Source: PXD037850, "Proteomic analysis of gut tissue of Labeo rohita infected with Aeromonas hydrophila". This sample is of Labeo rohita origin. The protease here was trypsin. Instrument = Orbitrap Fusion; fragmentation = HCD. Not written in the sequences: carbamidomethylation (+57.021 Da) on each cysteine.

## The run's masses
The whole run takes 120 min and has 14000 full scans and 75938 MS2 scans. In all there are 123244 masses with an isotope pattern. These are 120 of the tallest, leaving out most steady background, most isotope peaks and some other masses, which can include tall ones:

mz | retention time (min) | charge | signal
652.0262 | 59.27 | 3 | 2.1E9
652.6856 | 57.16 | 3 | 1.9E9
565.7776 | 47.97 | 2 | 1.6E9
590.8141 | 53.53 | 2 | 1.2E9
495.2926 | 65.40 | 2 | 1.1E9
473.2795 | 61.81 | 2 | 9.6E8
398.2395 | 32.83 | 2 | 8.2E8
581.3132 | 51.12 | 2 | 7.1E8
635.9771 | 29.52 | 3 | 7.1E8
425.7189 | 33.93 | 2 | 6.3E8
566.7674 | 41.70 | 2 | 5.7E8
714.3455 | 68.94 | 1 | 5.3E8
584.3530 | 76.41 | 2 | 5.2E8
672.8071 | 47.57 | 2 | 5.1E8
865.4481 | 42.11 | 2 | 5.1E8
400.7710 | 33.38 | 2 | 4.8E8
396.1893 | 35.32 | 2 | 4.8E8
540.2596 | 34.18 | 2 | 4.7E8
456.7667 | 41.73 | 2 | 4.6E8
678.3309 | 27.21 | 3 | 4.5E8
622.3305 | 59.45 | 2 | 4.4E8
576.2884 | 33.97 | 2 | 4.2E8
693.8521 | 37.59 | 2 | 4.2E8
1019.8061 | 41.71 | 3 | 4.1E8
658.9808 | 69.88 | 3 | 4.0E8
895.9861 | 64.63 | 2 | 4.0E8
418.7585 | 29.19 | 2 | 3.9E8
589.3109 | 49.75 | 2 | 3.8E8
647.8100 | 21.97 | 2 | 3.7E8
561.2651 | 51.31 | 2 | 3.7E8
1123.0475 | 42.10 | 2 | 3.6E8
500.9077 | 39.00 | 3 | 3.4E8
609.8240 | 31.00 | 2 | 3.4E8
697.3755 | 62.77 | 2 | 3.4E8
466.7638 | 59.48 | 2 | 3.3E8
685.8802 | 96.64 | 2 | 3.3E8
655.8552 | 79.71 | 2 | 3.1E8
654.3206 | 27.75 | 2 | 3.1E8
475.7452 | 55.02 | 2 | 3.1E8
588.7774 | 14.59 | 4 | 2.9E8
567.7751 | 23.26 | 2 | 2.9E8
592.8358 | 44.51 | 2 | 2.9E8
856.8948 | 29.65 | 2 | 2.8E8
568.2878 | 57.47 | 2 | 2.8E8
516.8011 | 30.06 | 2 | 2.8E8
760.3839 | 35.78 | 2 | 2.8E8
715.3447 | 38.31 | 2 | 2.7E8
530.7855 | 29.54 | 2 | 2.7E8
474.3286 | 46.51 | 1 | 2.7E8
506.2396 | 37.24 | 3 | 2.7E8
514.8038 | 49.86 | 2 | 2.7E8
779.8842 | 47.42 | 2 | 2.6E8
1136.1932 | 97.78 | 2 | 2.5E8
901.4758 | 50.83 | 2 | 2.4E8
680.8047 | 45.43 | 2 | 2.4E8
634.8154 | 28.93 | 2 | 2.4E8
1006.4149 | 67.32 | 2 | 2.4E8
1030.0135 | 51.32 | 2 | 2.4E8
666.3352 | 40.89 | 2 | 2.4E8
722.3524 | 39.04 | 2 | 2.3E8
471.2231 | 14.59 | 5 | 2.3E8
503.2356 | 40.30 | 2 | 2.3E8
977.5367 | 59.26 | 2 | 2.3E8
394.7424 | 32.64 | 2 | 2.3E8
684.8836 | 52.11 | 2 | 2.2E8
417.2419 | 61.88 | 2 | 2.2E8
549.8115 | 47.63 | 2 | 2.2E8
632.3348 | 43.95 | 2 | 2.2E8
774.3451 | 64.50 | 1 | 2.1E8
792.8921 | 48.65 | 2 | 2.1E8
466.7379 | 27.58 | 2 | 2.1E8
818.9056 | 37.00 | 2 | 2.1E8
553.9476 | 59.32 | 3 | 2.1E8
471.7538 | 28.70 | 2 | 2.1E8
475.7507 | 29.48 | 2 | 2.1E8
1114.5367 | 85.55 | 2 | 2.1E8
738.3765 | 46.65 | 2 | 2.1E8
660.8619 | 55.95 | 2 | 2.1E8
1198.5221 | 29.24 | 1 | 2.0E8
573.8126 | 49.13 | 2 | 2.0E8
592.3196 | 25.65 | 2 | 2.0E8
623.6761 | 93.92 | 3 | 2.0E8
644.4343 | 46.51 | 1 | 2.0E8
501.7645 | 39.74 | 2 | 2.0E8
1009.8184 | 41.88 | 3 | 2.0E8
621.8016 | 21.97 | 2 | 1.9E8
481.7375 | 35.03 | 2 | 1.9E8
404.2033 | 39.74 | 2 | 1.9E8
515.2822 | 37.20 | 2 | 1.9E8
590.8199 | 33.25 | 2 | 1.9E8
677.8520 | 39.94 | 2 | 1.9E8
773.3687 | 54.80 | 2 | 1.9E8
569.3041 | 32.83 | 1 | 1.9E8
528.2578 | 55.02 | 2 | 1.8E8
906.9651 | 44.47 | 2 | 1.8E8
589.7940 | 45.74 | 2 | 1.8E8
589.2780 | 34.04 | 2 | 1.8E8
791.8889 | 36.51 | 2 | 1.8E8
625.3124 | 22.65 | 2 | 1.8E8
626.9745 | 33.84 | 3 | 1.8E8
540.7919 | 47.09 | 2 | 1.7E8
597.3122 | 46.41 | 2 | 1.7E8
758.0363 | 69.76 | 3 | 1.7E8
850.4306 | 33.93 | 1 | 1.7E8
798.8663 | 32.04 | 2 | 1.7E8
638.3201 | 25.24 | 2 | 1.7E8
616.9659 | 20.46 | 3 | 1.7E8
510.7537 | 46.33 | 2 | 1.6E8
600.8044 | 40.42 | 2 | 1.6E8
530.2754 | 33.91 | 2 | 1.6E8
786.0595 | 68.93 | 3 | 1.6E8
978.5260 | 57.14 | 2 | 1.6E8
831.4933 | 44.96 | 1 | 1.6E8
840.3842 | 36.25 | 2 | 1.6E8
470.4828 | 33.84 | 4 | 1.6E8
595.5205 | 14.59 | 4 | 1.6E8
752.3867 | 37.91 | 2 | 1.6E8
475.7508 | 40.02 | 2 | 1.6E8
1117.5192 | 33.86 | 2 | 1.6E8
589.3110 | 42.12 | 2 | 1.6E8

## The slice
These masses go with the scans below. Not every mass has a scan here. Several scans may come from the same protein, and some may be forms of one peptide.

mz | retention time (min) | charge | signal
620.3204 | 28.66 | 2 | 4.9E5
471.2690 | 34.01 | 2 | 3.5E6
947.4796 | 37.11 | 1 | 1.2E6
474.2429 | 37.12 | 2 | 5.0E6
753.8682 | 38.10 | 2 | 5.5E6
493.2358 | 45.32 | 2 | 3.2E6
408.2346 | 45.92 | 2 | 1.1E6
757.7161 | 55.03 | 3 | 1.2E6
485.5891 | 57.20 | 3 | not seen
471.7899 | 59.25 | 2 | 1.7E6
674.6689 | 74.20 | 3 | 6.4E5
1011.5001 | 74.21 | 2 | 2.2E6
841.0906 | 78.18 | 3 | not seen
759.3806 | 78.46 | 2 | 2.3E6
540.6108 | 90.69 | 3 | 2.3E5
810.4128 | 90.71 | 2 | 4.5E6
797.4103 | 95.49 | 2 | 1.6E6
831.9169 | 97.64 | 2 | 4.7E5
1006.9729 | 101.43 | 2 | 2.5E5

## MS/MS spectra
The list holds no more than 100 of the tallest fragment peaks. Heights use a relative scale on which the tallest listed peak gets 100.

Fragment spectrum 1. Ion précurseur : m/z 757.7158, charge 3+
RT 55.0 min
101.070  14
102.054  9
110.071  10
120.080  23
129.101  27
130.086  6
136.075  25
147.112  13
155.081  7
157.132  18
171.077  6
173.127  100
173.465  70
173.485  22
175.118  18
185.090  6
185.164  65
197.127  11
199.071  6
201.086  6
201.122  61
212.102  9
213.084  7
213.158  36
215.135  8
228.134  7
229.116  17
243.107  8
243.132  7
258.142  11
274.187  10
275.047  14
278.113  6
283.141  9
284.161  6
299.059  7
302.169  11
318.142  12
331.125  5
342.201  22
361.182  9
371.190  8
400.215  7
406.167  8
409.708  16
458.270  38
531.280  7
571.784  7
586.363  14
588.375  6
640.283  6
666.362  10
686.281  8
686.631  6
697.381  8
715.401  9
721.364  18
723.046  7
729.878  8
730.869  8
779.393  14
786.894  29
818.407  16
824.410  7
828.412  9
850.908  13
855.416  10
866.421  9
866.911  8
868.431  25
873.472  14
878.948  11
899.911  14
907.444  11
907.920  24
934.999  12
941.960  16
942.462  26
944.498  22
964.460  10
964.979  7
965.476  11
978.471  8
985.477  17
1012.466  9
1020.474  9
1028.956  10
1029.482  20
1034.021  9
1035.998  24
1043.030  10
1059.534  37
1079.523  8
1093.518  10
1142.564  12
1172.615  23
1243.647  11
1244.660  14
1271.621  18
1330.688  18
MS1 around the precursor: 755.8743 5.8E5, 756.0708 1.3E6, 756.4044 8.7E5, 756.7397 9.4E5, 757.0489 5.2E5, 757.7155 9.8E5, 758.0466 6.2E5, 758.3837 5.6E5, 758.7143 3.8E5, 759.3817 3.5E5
Annotated peaks: 175.118: y1 +R, 274.187: y2 +V, 458.270: y4 +PS, 586.363: y5 +K, 715.401: y6 +E, 873.472: y8 +SA, 944.498: y9 +A, 1059.534: y10 +D, 1172.615: y11 +I, 1243.647: y12 +A, 1330.688: y13 +S, 729.878: y14^2 +Q, 786.894: y15^2 +N, 868.431: y16^2 +Y, 941.960: y17^2 +F, 985.477: y18^2 +S, 1035.998: y19^2 +T, 201.122: b2 +TV, 302.169: b3 +T, 697.381: y6-18, 721.364: y14-17^2, 284.161: b3-18, 371.190: b4-18, 173.127: a2, 400.215: internal-QSAI, 406.167: internal-YNQ, 101.070: Q immonium, 102.054: E immonium, 120.080: F immonium, 136.075: Y immonium, 942.462: y17^2+i, 1244.660: y12+i
Peptide: TVTSFYNQSAIDASAEKPSVR (0.99)
Protein: Protein-serine/threonine kinase (H4Q32_002486, A0ABQ8MN79)

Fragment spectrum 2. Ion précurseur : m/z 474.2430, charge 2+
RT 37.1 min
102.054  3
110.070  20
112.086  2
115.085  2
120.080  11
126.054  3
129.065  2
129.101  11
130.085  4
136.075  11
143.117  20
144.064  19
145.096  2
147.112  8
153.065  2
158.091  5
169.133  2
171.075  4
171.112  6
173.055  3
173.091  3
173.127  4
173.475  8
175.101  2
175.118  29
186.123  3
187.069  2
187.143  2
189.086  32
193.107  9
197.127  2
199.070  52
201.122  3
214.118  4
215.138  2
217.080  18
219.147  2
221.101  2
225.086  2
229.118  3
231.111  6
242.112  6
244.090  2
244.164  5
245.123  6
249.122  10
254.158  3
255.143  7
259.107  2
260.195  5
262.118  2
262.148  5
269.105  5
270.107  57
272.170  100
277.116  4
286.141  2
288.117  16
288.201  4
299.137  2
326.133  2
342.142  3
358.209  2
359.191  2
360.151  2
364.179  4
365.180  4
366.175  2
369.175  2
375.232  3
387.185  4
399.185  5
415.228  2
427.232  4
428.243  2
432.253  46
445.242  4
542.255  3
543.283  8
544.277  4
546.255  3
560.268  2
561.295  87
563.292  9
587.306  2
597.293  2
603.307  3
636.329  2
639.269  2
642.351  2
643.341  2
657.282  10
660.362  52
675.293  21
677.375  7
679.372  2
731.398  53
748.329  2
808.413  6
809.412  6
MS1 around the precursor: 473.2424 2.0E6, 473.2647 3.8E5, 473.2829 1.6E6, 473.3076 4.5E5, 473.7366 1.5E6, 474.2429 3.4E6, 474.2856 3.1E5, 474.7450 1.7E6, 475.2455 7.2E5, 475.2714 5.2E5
Annotated peaks: 175.118: y1 +R, 262.148: y2 +S, 375.232: y3 +L, 432.253: y4 +G, 561.295: y5 +E, 660.362: y6 +V, 731.398: y7 +A, 217.080: b2 +DT, 288.117: b3 +A, 387.185: b4 +V, 158.091: y1-17, 245.123: y2-17, 358.209: y3-17, 415.228: y4-17, 543.283: y5-18, 642.351: y6-18, 643.341: y6-17, 199.070: b2-18, 270.107: b3-18, 369.175: b4-18, 189.086: a2, 359.191: a4, 143.117: internal-AV-28, 145.096: internal-TA-28, 171.112: internal-AV, 173.091: internal-TA, 173.127: internal-LS-28, 187.069: internal-EG, 201.122: internal-LS, 229.118: internal-VE, 102.054: E immonium, 112.086: R-17 immonium
Peptide: DTAVEGLSR (0.99)
Protein: Trifunctional enzyme subunit alpha, mitochondrial (ROHU_012048, A0A498LIF2)

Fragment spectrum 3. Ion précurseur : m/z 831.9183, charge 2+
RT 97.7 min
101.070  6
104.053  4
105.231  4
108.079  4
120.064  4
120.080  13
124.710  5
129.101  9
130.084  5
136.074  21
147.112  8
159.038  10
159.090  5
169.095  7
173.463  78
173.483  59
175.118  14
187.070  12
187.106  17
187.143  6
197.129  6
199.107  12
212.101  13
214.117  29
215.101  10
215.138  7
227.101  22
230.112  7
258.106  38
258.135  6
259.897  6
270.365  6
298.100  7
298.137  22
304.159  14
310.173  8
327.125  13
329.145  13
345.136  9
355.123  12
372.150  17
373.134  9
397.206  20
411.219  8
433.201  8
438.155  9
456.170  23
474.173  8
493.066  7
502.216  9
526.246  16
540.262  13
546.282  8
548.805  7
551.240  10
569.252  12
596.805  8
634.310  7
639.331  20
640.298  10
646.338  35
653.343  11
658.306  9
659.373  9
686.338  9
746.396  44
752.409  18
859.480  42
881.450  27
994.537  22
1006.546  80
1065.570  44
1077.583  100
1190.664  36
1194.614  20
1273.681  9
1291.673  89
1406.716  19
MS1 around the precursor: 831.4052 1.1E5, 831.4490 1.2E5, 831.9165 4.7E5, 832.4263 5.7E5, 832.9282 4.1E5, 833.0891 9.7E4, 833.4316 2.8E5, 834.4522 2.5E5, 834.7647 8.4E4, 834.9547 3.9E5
Annotated peaks: 147.112: y1 +K, 310.173: y2 +Y, 397.206: y3 +S, 526.246: y4 +E, 639.331: y5 +L, 752.409: y6 +I, 881.450: y7 +E, 994.537: y8 +L, 1065.570: y9 +A, 1194.614: y10 +E, 1291.673: y11 +P, 646.338: y11^2, 159.038: b1 +[Carbamyl]-D, 258.106: b2 +V, 372.150: b3 +N, 129.101: y1-18, 130.084: y1-17, 355.123: b3-17, 230.112: a2, 298.137: internal-PEA, 411.219: internal-PEAL, 540.262: internal-PEALE, 653.343: internal-PEALEI, 136.074: Y immonium
Peptide: [Carbamyl]-DVNPEALEILESYK (0.75)
Protein: Trifunctional enzyme subunit alpha, mitochondrial (ROHU_012048, A0A498LIF2), if the peptide is right

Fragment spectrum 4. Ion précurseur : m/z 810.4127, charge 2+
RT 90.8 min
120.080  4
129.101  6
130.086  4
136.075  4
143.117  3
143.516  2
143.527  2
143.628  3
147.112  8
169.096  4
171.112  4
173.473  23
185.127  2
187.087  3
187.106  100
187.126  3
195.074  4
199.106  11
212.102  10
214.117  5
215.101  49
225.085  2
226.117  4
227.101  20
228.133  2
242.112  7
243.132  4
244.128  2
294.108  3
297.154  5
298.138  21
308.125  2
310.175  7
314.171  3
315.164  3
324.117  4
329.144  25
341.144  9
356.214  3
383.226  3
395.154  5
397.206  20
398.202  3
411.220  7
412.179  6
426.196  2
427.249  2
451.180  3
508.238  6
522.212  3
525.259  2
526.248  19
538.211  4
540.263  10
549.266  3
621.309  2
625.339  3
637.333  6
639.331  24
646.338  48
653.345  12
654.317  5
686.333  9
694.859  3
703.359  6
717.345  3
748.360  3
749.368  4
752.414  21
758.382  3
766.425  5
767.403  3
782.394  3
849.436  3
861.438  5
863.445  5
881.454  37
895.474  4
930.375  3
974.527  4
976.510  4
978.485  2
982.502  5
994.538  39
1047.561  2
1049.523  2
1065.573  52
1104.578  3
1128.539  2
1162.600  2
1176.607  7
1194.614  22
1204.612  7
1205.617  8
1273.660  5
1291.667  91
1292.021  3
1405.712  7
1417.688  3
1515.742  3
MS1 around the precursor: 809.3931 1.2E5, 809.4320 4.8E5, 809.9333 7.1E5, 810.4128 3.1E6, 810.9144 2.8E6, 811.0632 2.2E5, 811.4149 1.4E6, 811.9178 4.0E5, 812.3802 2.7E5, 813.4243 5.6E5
Annotated peaks: 147.112: y1 +K, 310.175: y2 +Y, 397.206: y3 +S, 526.248: y4 +E, 639.331: y5 +L, 752.414: y6 +I, 881.454: y7 +E, 994.538: y8 +L, 1065.573: y9 +A, 1194.614: y10 +E, 1291.667: y11 +P, 646.338: y11^2, 1405.712: y12 +N, 703.359: y12^2, 215.101: b2 +DV, 329.144: b3 +N, 426.196: b4 +P, 129.101: y1-18, 130.086: y1-17, 508.238: y4-18, 863.445: y7-18, 1047.561: y9-18, 1176.607: y10-18, 1273.660: y11-18, 637.333: y11-18^2, 538.211: b5-17, 187.106: a2, 398.202: a4, 185.127: internal-AL, 199.106: internal-PE-28, 212.102: internal-NP, 214.117: internal-VN, 227.101: internal-PE, 243.132: internal-LE, 298.138: internal-PEA, 314.171: internal-EAL, 341.144: internal-NPE, 356.214: internal-LEI, 411.220: internal-PEAL, 412.179: internal-NPEA, 427.249: internal-ALEI, 540.263: internal-PEALE, 653.345: internal-PEALEI, 136.075: Y immonium
Peptide: DVNPEALEILESYK (0.99)
Protein: Trifunctional enzyme subunit alpha, mitochondrial (ROHU_012048, A0A498LIF2)
Likely also present: VAGSVTELIQAAEAMK [z=2] - 171.112: b2, 228.133: b3, 315.164: b4, 549.266: y5, 748.360: y7, 861.438: y8, 974.527: y9, 1204.612: y11

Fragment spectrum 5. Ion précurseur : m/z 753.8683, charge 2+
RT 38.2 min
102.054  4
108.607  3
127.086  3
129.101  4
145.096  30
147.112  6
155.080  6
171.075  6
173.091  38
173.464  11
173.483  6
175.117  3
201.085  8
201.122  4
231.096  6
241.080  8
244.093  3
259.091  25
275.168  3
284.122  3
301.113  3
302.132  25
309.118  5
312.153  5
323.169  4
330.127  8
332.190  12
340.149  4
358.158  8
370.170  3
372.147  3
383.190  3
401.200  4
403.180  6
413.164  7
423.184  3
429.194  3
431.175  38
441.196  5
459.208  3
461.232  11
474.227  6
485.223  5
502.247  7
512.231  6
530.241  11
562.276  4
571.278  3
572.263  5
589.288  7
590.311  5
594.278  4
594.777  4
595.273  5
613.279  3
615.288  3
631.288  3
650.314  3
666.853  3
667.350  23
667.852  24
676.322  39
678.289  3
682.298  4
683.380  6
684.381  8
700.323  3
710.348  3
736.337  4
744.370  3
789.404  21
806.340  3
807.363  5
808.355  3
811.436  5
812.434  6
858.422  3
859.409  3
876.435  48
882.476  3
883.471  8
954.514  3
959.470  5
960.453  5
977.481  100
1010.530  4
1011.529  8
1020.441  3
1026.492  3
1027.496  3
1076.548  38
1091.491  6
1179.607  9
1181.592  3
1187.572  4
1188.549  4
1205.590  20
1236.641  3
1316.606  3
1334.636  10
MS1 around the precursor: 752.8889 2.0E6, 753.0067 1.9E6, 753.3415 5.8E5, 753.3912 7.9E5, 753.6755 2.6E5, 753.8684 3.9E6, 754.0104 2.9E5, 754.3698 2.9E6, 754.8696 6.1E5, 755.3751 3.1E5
Annotated peaks: 147.112: y1 +K, 275.168: y2 +Q, 332.190: y3 +G, 461.232: y4 +E, 589.288: y5 +Q, 676.322: y6 +S, 789.404: y7 +L, 876.435: y8 +S, 977.481: y9 +T, 1076.548: y10 +V, 1205.590: y11 +E, 1334.636: y12 +E, 173.091: b2 +TA, 302.132: b3 +E, 431.175: b4 +E, 530.241: b5 +V, 631.288: b6 +T, 129.101: y1-18, 571.278: y5-18, 572.263: y5-17, 858.422: y8-18, 859.409: y8-17, 959.470: y9-18, 960.453: y9-17, 1187.572: y11-18, 155.080: b2-18, 284.122: b3-18, 413.164: b4-18, 512.231: b5-18, 613.279: b6-18, 145.096: a2, 403.180: a4, 502.247: a5, 201.085: internal-AE, 201.122: internal-VT, 231.096: internal-EE-28, 241.080: internal-EE-18, 259.091: internal-EE, 330.127: internal-AEE, 340.149: internal-EEV-18, 358.158: internal-EEV, 429.194: internal-AEEV, 459.208: internal-EEVT, 102.054: E immonium
Peptide: TAEEVTSLSQEGQK (0.99)
Protein: Trifunctional enzyme subunit alpha, mitochondrial (ROHU_012048, A0A498LIF2)

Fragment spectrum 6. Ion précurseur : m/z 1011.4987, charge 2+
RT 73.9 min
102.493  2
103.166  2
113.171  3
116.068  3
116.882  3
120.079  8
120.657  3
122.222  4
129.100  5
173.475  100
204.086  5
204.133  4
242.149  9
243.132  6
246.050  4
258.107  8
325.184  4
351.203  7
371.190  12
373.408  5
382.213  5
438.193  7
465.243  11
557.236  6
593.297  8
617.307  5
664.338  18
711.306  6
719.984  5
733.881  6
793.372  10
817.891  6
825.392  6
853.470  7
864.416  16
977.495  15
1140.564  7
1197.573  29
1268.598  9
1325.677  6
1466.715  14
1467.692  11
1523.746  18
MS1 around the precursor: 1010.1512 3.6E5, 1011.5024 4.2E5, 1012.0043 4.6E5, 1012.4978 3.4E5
Annotated peaks: 204.133: y2 +GK, 351.203: y3 +F, 465.243: y4 +N, 593.297: y5 +Q, 664.338: y6 +A, 793.372: y7 +E, 864.416: y8 +A, 977.495: y9 +L, 1140.564: y10 +Y, 1197.573: y11 +G, 1466.715: y14 +PTA, 1523.746: y15 +G, 242.149: b3 +AGL, 371.190: b4 +E, 825.392: b9, 129.100: y1-18, 817.891: y16-17^2, 243.132: internal-LE, 258.107: internal-EQ, 120.079: F immonium
Peptide: AGLEQGPTAGYLAEAQNFGK (0.99)
Protein: Trifunctional enzyme subunit alpha, mitochondrial (ROHU_012048, A0A498LIF2)

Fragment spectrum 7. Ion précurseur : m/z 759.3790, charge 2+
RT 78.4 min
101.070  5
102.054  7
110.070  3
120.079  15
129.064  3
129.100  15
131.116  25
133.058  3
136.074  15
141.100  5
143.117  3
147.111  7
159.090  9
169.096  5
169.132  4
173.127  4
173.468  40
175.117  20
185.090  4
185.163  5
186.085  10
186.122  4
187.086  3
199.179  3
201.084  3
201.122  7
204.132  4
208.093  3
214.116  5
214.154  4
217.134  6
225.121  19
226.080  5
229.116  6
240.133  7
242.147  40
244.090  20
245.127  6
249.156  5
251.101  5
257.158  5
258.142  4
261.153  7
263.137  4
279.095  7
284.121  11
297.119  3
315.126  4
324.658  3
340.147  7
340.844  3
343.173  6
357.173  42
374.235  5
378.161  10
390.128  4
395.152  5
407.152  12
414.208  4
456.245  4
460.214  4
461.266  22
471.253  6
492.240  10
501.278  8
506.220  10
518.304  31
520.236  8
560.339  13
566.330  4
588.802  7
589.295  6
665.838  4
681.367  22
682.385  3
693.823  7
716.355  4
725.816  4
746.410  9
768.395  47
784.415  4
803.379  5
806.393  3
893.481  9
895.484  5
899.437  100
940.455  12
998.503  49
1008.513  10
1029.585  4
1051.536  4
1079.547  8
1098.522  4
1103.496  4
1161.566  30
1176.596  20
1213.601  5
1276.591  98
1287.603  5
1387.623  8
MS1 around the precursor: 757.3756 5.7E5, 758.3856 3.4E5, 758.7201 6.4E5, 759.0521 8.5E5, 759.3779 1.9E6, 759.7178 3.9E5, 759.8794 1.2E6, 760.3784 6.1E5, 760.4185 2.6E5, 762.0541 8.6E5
Annotated peaks: 175.117: y1 +R, 518.304: y4 +PFV, 681.367: y5 +Y, 768.395: y6 +S, 899.437: y7 +M, 998.503: y8 +V, 1161.566: y9 +Y, 1276.591: y10 +D, 242.147: b2 +IQ, 357.173: b3 +D, 520.236: b4 +Y, 257.158: y2-17, 501.278: y4-17, 1387.623: y11-17, 693.823: y11-18^2, 225.121: b2-17, 340.147: b3-17, 214.154: a2, 492.240: a4, 244.090: internal-QD, 245.127: internal-PF, 251.101: internal-SY, 263.137: internal-YV, 279.095: internal-DY, 378.161: internal-DYV, 407.152: internal-QDY, 506.220: internal-QDYV, 101.070: Q immonium, 120.079: F immonium, 136.074: Y immonium
Peptide: IQDYVMSYPFVR (0.99)
Protein: Trifunctional enzyme subunit alpha, mitochondrial (ROHU_012048, A0A498LIF2)
Likely also present: EKNVIAEGQEPADFWVSLGGK [z=3] - 147.111: y1, 204.132: y2, 258.142: b2, 261.153: y3, 374.235: y4, 461.266: y5, 471.253: b4, 560.339: y6, 746.410: y7, 784.415: b7, 893.481: y8, 1079.547: y10, 1176.596: y11

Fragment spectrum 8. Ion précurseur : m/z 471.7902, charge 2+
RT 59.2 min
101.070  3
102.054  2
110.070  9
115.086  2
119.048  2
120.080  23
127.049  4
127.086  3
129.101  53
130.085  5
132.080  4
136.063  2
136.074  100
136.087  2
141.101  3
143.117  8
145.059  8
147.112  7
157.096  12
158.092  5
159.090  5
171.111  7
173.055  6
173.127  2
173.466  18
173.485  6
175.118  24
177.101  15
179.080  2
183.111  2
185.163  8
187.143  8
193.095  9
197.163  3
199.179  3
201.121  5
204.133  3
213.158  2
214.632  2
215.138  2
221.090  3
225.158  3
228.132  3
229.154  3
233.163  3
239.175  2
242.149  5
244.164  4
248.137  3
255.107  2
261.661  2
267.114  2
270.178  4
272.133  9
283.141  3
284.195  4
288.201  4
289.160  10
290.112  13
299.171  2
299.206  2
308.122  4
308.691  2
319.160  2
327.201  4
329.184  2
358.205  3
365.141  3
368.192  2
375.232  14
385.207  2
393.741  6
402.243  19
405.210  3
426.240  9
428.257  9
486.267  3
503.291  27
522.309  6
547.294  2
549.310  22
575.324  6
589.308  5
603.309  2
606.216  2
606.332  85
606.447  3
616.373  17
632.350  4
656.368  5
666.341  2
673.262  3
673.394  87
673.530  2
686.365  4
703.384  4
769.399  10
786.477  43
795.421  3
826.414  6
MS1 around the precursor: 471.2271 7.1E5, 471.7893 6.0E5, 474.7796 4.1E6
Annotated peaks: 175.118: y1 +R, 288.201: y2 +L, 375.232: y3 +S, 503.291: y4 +Q, 616.373: y5 +L, 308.691: y5^2, 673.394: y6 +G, 786.477: y7 +L, 393.741: y7^2, 157.096: b2 +GV, 270.178: b3 +L, 327.201: b4 +G, 158.092: y1-17, 358.205: y3-17, 486.267: y4-17, 656.368: y6-17, 129.101: a2, 299.206: a4, 284.195: internal-LGL, 299.171: internal-GLQ, 101.070: Q immonium
Peptide: GVLGLQSLR (0.99)
Protein: V-type proton ATPase subunit S1-like protein (ROHU_020366, A0A498N3Z0)

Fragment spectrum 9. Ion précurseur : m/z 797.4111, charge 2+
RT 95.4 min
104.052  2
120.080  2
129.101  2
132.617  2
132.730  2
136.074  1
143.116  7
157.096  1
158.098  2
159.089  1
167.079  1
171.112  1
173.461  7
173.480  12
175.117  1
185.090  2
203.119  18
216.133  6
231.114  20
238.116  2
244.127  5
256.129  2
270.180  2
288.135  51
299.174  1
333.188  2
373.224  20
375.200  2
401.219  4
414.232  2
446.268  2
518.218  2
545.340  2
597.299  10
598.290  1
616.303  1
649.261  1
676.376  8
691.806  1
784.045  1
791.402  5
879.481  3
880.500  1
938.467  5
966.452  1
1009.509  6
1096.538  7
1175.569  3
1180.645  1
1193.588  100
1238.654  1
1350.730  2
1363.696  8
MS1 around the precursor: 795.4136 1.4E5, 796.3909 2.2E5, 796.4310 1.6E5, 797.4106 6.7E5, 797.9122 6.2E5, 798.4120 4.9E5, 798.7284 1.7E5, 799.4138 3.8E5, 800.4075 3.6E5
Annotated peaks: 175.117: y1 +R, 333.188: y3 +TG, 446.268: y4 +L, 545.340: y5 +V, 676.376: y6 +M, 791.402: y7 +D, 938.467: y8 +F, 1009.509: y9 +A, 1096.538: y10 +S, 1193.588: y11 +P, 597.299: y11^2, 1363.696: y13 +GI, 231.114: b2 +MV, 288.135: b3 +G, 401.219: b4 +I, 1175.569: y11-18, 203.119: a2, 373.224: a4, 129.101: internal-VG-28, 143.116: internal-GI-28, 157.096: internal-VG, 167.079: internal-PS-18, 171.112: internal-GI, 185.090: internal-PS, 238.116: internal-PSA-18, 256.129: internal-PSA, 270.180: internal-VGI, 518.218: internal-PSAFD, 649.261: internal-PSAFDM, 104.052: M immonium, 120.080: F immonium
Peptide: MVGIPSAFDMVLTGR (0.99)
Protein: Trifunctional enzyme subunit alpha, mitochondrial (ROHU_012048, A0A498LIF2)

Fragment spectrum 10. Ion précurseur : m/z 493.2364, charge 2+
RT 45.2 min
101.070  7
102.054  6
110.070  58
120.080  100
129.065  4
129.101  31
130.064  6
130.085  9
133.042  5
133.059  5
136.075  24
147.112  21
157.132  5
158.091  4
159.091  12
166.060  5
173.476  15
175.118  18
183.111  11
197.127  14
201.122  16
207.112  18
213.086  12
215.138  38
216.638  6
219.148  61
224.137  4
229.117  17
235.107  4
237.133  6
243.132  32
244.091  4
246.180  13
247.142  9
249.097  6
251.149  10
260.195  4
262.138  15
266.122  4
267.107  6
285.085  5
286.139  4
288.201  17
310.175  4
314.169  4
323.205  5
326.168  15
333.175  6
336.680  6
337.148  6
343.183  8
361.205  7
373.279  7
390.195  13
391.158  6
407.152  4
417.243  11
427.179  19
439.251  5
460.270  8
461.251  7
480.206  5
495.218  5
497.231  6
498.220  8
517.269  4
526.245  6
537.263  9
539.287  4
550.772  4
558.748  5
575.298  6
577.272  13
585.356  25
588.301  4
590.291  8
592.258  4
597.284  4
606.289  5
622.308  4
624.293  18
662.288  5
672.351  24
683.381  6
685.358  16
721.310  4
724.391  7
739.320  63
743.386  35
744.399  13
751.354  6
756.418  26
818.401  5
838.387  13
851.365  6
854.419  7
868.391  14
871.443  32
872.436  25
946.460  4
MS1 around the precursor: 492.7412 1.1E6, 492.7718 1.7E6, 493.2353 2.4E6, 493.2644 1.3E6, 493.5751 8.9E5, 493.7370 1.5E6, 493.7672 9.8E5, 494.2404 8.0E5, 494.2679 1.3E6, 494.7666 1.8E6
Annotated peaks: 147.112: y1 +K, 262.138: y2 +D, 333.175: y3 +A, 390.195: y4 +G, 537.263: y5 +F, 624.293: y6 +S, 739.320: y7 +D, 838.387: y8 +V, 247.142: b2 +FV, 129.101: y1-18, 130.085: y1-17, 606.289: y6-18, 721.310: y7-18, 219.148: a2, 244.091: internal-GAD, 391.158: internal-FGAD, 407.152: internal-DSFG, 120.080: F immonium
Peptide: FVDSFGADK (0.99)
Protein: Trifunctional enzyme subunit alpha, mitochondrial (ROHU_012048, A0A498LIF2)

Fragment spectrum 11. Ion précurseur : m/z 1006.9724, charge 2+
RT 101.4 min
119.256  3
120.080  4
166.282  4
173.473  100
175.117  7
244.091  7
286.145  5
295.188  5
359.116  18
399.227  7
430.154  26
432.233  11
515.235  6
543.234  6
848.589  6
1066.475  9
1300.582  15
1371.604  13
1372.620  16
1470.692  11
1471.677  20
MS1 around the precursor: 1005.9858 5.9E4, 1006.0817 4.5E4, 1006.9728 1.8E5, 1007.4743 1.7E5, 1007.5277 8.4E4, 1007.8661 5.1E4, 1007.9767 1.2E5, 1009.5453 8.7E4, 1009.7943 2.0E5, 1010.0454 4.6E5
Annotated peaks: 175.117: y1 +R, 432.233: y3 +AW, 1066.475: y8, 1300.582: y10 +SF, 1371.604: y11 +A, 1470.692: y12 +V, 244.091: b2 +DQ, 359.116: b3 +D, 430.154: b4 +A, 543.234: b5 +I, 120.080: F immonium
Peptide: DQDAIVASFDQLYDAWR (0.99)
Protein: Hyaluronan and proteoglycan link protein 1 (H4Q32_026037, A0ABQ8MDM1)

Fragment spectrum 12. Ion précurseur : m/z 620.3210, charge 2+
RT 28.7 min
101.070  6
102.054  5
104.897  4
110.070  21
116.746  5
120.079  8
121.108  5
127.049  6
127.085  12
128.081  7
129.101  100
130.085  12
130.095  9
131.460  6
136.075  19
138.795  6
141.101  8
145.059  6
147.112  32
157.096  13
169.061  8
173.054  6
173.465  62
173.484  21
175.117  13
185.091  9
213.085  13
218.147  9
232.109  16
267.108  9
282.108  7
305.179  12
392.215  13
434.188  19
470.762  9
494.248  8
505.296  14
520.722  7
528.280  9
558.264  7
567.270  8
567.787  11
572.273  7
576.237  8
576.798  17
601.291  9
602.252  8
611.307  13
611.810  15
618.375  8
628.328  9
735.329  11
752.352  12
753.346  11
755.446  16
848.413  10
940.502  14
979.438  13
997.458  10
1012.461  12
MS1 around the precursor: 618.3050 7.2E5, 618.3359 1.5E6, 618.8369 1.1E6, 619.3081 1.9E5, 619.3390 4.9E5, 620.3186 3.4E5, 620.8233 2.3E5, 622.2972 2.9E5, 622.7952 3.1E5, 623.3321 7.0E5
Annotated peaks: 147.112: y1 +K, 218.147: y2 +A, 305.179: y3 +S, 392.215: y4 +S, 505.296: y5 +L, 618.375: y6 +I, 755.446: y7 +H, 940.502: y9 +GQ, 470.762: y9^2, 528.280: y10^2 +D, 576.798: y11^2 +P, 185.091: b2 +SP, 735.329: b7, 848.413: b8 +L, 129.101: y1-18, 130.085: y1-17, 567.787: y11-18^2, 282.108: b3-18, 157.096: a2, 611.307: precursor-18^2, 611.810: precursor-17^2, 101.070: Q immonium, 110.070: H immonium
Peptide: SPDGQHILSSAK (0.99)
Protein: Protein-serine/threonine kinase (H4Q32_002486, A0ABQ8MN79)

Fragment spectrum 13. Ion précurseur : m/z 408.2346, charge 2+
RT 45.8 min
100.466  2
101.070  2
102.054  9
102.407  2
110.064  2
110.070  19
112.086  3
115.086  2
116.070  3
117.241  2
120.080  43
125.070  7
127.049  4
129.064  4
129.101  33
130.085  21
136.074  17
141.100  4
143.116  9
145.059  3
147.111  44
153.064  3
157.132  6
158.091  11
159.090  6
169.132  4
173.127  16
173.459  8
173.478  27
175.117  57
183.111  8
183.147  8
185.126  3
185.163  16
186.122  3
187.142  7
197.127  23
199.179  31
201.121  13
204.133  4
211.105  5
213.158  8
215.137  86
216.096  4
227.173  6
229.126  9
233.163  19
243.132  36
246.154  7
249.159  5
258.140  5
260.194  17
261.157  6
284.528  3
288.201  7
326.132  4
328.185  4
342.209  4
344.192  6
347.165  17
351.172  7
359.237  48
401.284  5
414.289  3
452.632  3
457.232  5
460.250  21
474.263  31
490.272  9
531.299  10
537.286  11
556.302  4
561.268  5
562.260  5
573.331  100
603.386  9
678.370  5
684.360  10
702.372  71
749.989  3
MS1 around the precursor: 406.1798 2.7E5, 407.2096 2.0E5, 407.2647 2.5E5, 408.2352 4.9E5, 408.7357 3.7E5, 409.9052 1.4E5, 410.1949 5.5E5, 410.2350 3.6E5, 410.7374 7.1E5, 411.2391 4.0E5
Annotated peaks: 175.117: y1 +R, 246.154: y2 +A, 359.237: y3 +L, 474.263: y4 +D, 573.331: y5 +V, 702.372: y6 +E, 243.132: b2 +IE, 158.091: y1-17, 229.126: y2-17, 342.209: y3-17, 556.302: y5-17, 684.360: y6-18, 215.137: a2, 157.132: internal-LA-28, 185.126: internal-LA, 328.185: internal-VDL, 102.054: E immonium, 112.086: R-17 immonium
Peptide: IEVDLAR (0.99)
Protein: V-type proton ATPase subunit S1-like protein (ROHU_020366, A0A498N3Z0)

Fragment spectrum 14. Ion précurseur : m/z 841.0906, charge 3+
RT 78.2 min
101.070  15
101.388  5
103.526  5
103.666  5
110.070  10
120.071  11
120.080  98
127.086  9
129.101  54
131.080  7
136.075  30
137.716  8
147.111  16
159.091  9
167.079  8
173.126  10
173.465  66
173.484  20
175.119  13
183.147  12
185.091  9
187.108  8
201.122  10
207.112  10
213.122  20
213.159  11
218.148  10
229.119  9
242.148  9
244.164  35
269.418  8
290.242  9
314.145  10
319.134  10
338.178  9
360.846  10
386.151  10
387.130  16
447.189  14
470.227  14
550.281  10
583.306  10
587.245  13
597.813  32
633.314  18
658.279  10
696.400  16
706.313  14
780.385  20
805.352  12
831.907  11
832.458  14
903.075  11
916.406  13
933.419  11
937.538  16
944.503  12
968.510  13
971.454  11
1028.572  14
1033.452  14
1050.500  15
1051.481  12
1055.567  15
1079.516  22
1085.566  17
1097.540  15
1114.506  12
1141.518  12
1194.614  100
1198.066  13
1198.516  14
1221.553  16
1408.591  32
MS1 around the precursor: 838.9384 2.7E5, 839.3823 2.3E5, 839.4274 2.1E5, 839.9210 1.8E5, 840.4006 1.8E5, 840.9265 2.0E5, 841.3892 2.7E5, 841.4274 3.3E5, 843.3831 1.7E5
Annotated peaks: 147.111: y1 +K, 218.148: y2 +A, 470.227: y4 +DH, 583.306: y5 +L, 696.400: y6 +L, 937.538: y8 +QL, 1194.614: y10 +PC, 597.813: y10^2, 633.314: b5, 780.385: b6 +F, 1079.516: b9 +GNQ, 129.101: y1-18, 201.122: y2-17, 338.178: y3-17, 1050.500: y18-17^2, 319.134: internal-FGN, 101.070: Q immonium, 110.070: H immonium, 120.080: F immonium
Peptide: KFEEVFGNQFTPCQLLLDHAK (0.90)
Protein: Trifunctional enzyme subunit alpha, mitochondrial (ROHU_012048, A0A498LIF2)

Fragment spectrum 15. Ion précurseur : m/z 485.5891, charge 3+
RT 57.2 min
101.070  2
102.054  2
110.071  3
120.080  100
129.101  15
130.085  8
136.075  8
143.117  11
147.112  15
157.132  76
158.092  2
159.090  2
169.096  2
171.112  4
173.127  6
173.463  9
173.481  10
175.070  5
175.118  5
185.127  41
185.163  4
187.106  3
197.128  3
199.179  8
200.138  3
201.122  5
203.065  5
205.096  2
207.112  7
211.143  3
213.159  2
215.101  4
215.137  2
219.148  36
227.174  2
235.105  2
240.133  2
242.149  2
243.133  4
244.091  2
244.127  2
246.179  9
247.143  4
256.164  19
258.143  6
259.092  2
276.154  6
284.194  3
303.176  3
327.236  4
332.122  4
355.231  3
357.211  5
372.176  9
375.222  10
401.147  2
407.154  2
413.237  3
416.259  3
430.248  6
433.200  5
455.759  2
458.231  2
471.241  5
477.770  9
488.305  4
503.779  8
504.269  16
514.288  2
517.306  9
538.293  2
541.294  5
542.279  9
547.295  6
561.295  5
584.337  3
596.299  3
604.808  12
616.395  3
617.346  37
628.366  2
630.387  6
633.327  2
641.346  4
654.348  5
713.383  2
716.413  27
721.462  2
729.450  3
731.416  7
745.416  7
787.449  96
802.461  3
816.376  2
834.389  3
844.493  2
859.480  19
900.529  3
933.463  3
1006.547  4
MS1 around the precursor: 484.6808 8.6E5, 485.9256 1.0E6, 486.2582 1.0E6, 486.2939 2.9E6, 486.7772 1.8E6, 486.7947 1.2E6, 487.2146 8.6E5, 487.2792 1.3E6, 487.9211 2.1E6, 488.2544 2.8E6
Against scan 10, this peptide measures about 469.29 Da heavier. Recurring here: scan 10's b2 and y1. Shifted by that mass: scan 10's y3 to 802.461 (y7 here), y4 to 859.480 (y8 here), y5 to 1006.547 (y9 here).
Annotated peaks: 147.112: y1 +K, 276.154: y2 +E, 375.222: y3 +V, 488.305: y4 +L, 616.395: y5 +K, 802.461: y7 +AD, 859.480: y8 +G, 430.248: y8^2, 1006.547: y9 +F, 503.779: y9^2, 547.295: y10^2 +S, 604.808: y11^2 +D, 654.348: y12^2 +V, 247.143: b2 +FV, 129.101: y1-18, 130.085: y1-17, 258.143: y2-18, 357.211: y3-18, 538.293: y10-18^2, 596.299: y11-17^2, 219.148: a2, 244.091: internal-GAD, 407.154: internal-DSFG, 102.054: E immonium, 120.080: F immonium
Peptide: FVDSFGADKLVEK (0.99)
Protein: Trifunctional enzyme subunit alpha, mitochondrial (ROHU_012048, A0A498LIF2)

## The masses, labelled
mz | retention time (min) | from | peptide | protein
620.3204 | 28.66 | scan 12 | SPDGQHILSSAK | Protein-serine/threonine kinase (A0ABQ8MN79)
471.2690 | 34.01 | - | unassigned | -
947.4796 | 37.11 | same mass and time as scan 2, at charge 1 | DTAVEGLSR | Trifunctional enzyme subunit alpha, mitochondrial (A0A498LIF2)
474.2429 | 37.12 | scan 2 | DTAVEGLSR | Trifunctional enzyme subunit alpha, mitochondrial (A0A498LIF2)
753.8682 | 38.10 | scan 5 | TAEEVTSLSQEGQK | Trifunctional enzyme subunit alpha, mitochondrial (A0A498LIF2)
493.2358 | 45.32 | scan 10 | FVDSFGADK | Trifunctional enzyme subunit alpha, mitochondrial (A0A498LIF2)
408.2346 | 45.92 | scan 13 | IEVDLAR | V-type proton ATPase subunit S1-like protein (A0A498N3Z0)
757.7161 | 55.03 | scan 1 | TVTSFYNQSAIDASAEKPSVR | Protein-serine/threonine kinase (A0ABQ8MN79)
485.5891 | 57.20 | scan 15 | FVDSFGADKLVEK | Trifunctional enzyme subunit alpha, mitochondrial (A0A498LIF2)
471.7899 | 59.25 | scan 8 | GVLGLQSLR | V-type proton ATPase subunit S1-like protein (A0A498N3Z0)
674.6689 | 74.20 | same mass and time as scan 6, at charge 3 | AGLEQGPTAGYLAEAQNFGK | Trifunctional enzyme subunit alpha, mitochondrial (A0A498LIF2)
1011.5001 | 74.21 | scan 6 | AGLEQGPTAGYLAEAQNFGK | Trifunctional enzyme subunit alpha, mitochondrial (A0A498LIF2)
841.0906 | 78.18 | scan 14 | KFEEVFGNQFTPCQLLLDHAK | Trifunctional enzyme subunit alpha, mitochondrial (A0A498LIF2)
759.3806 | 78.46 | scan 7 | IQDYVMSYPFVR | Trifunctional enzyme subunit alpha, mitochondrial (A0A498LIF2)
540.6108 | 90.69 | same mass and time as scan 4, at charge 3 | DVNPEALEILESYK | Trifunctional enzyme subunit alpha, mitochondrial (A0A498LIF2)
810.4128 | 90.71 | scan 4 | DVNPEALEILESYK | Trifunctional enzyme subunit alpha, mitochondrial (A0A498LIF2)
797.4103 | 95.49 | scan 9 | MVGIPSAFDMVLTGR | Trifunctional enzyme subunit alpha, mitochondrial (A0A498LIF2)
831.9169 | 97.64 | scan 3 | [Carbamyl]-DVNPEALEILESYK (uncertain) | Trifunctional enzyme subunit alpha, mitochondrial (A0A498LIF2), if the peptide is right
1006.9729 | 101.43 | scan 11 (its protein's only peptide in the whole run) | DQDAIVASFDQLYDAWR | Hyaluronan and proteoglycan link protein 1 (A0ABQ8MDM1) (rests on one peptide)

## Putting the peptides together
- Scans 1 and 12: 2 peptides of Protein-serine/threonine kinase (H4Q32_002486, A0ABQ8MN79). These scans cover residues 62-82 and 94-105 of its 424 residues.
- Scans 2, 4, 5, 6, 7, 9, 10, 14 and 15: 9 peptides of Trifunctional enzyme subunit alpha, mitochondrial (ROHU_012048, A0A498LIF2). These scans cover residues 539-552, 618-632, 695-706, 737-756, 818-826, 1074-1087, 1147-1159 and 1162-1182 of its 1190 residues. Scan 3 may belong here too.
- Scans 8 and 13: 2 peptides of V-type proton ATPase subunit S1-like protein (ROHU_020366, A0A498N3Z0). These scans cover residues 255-261 and 289-297 of its 447 residues.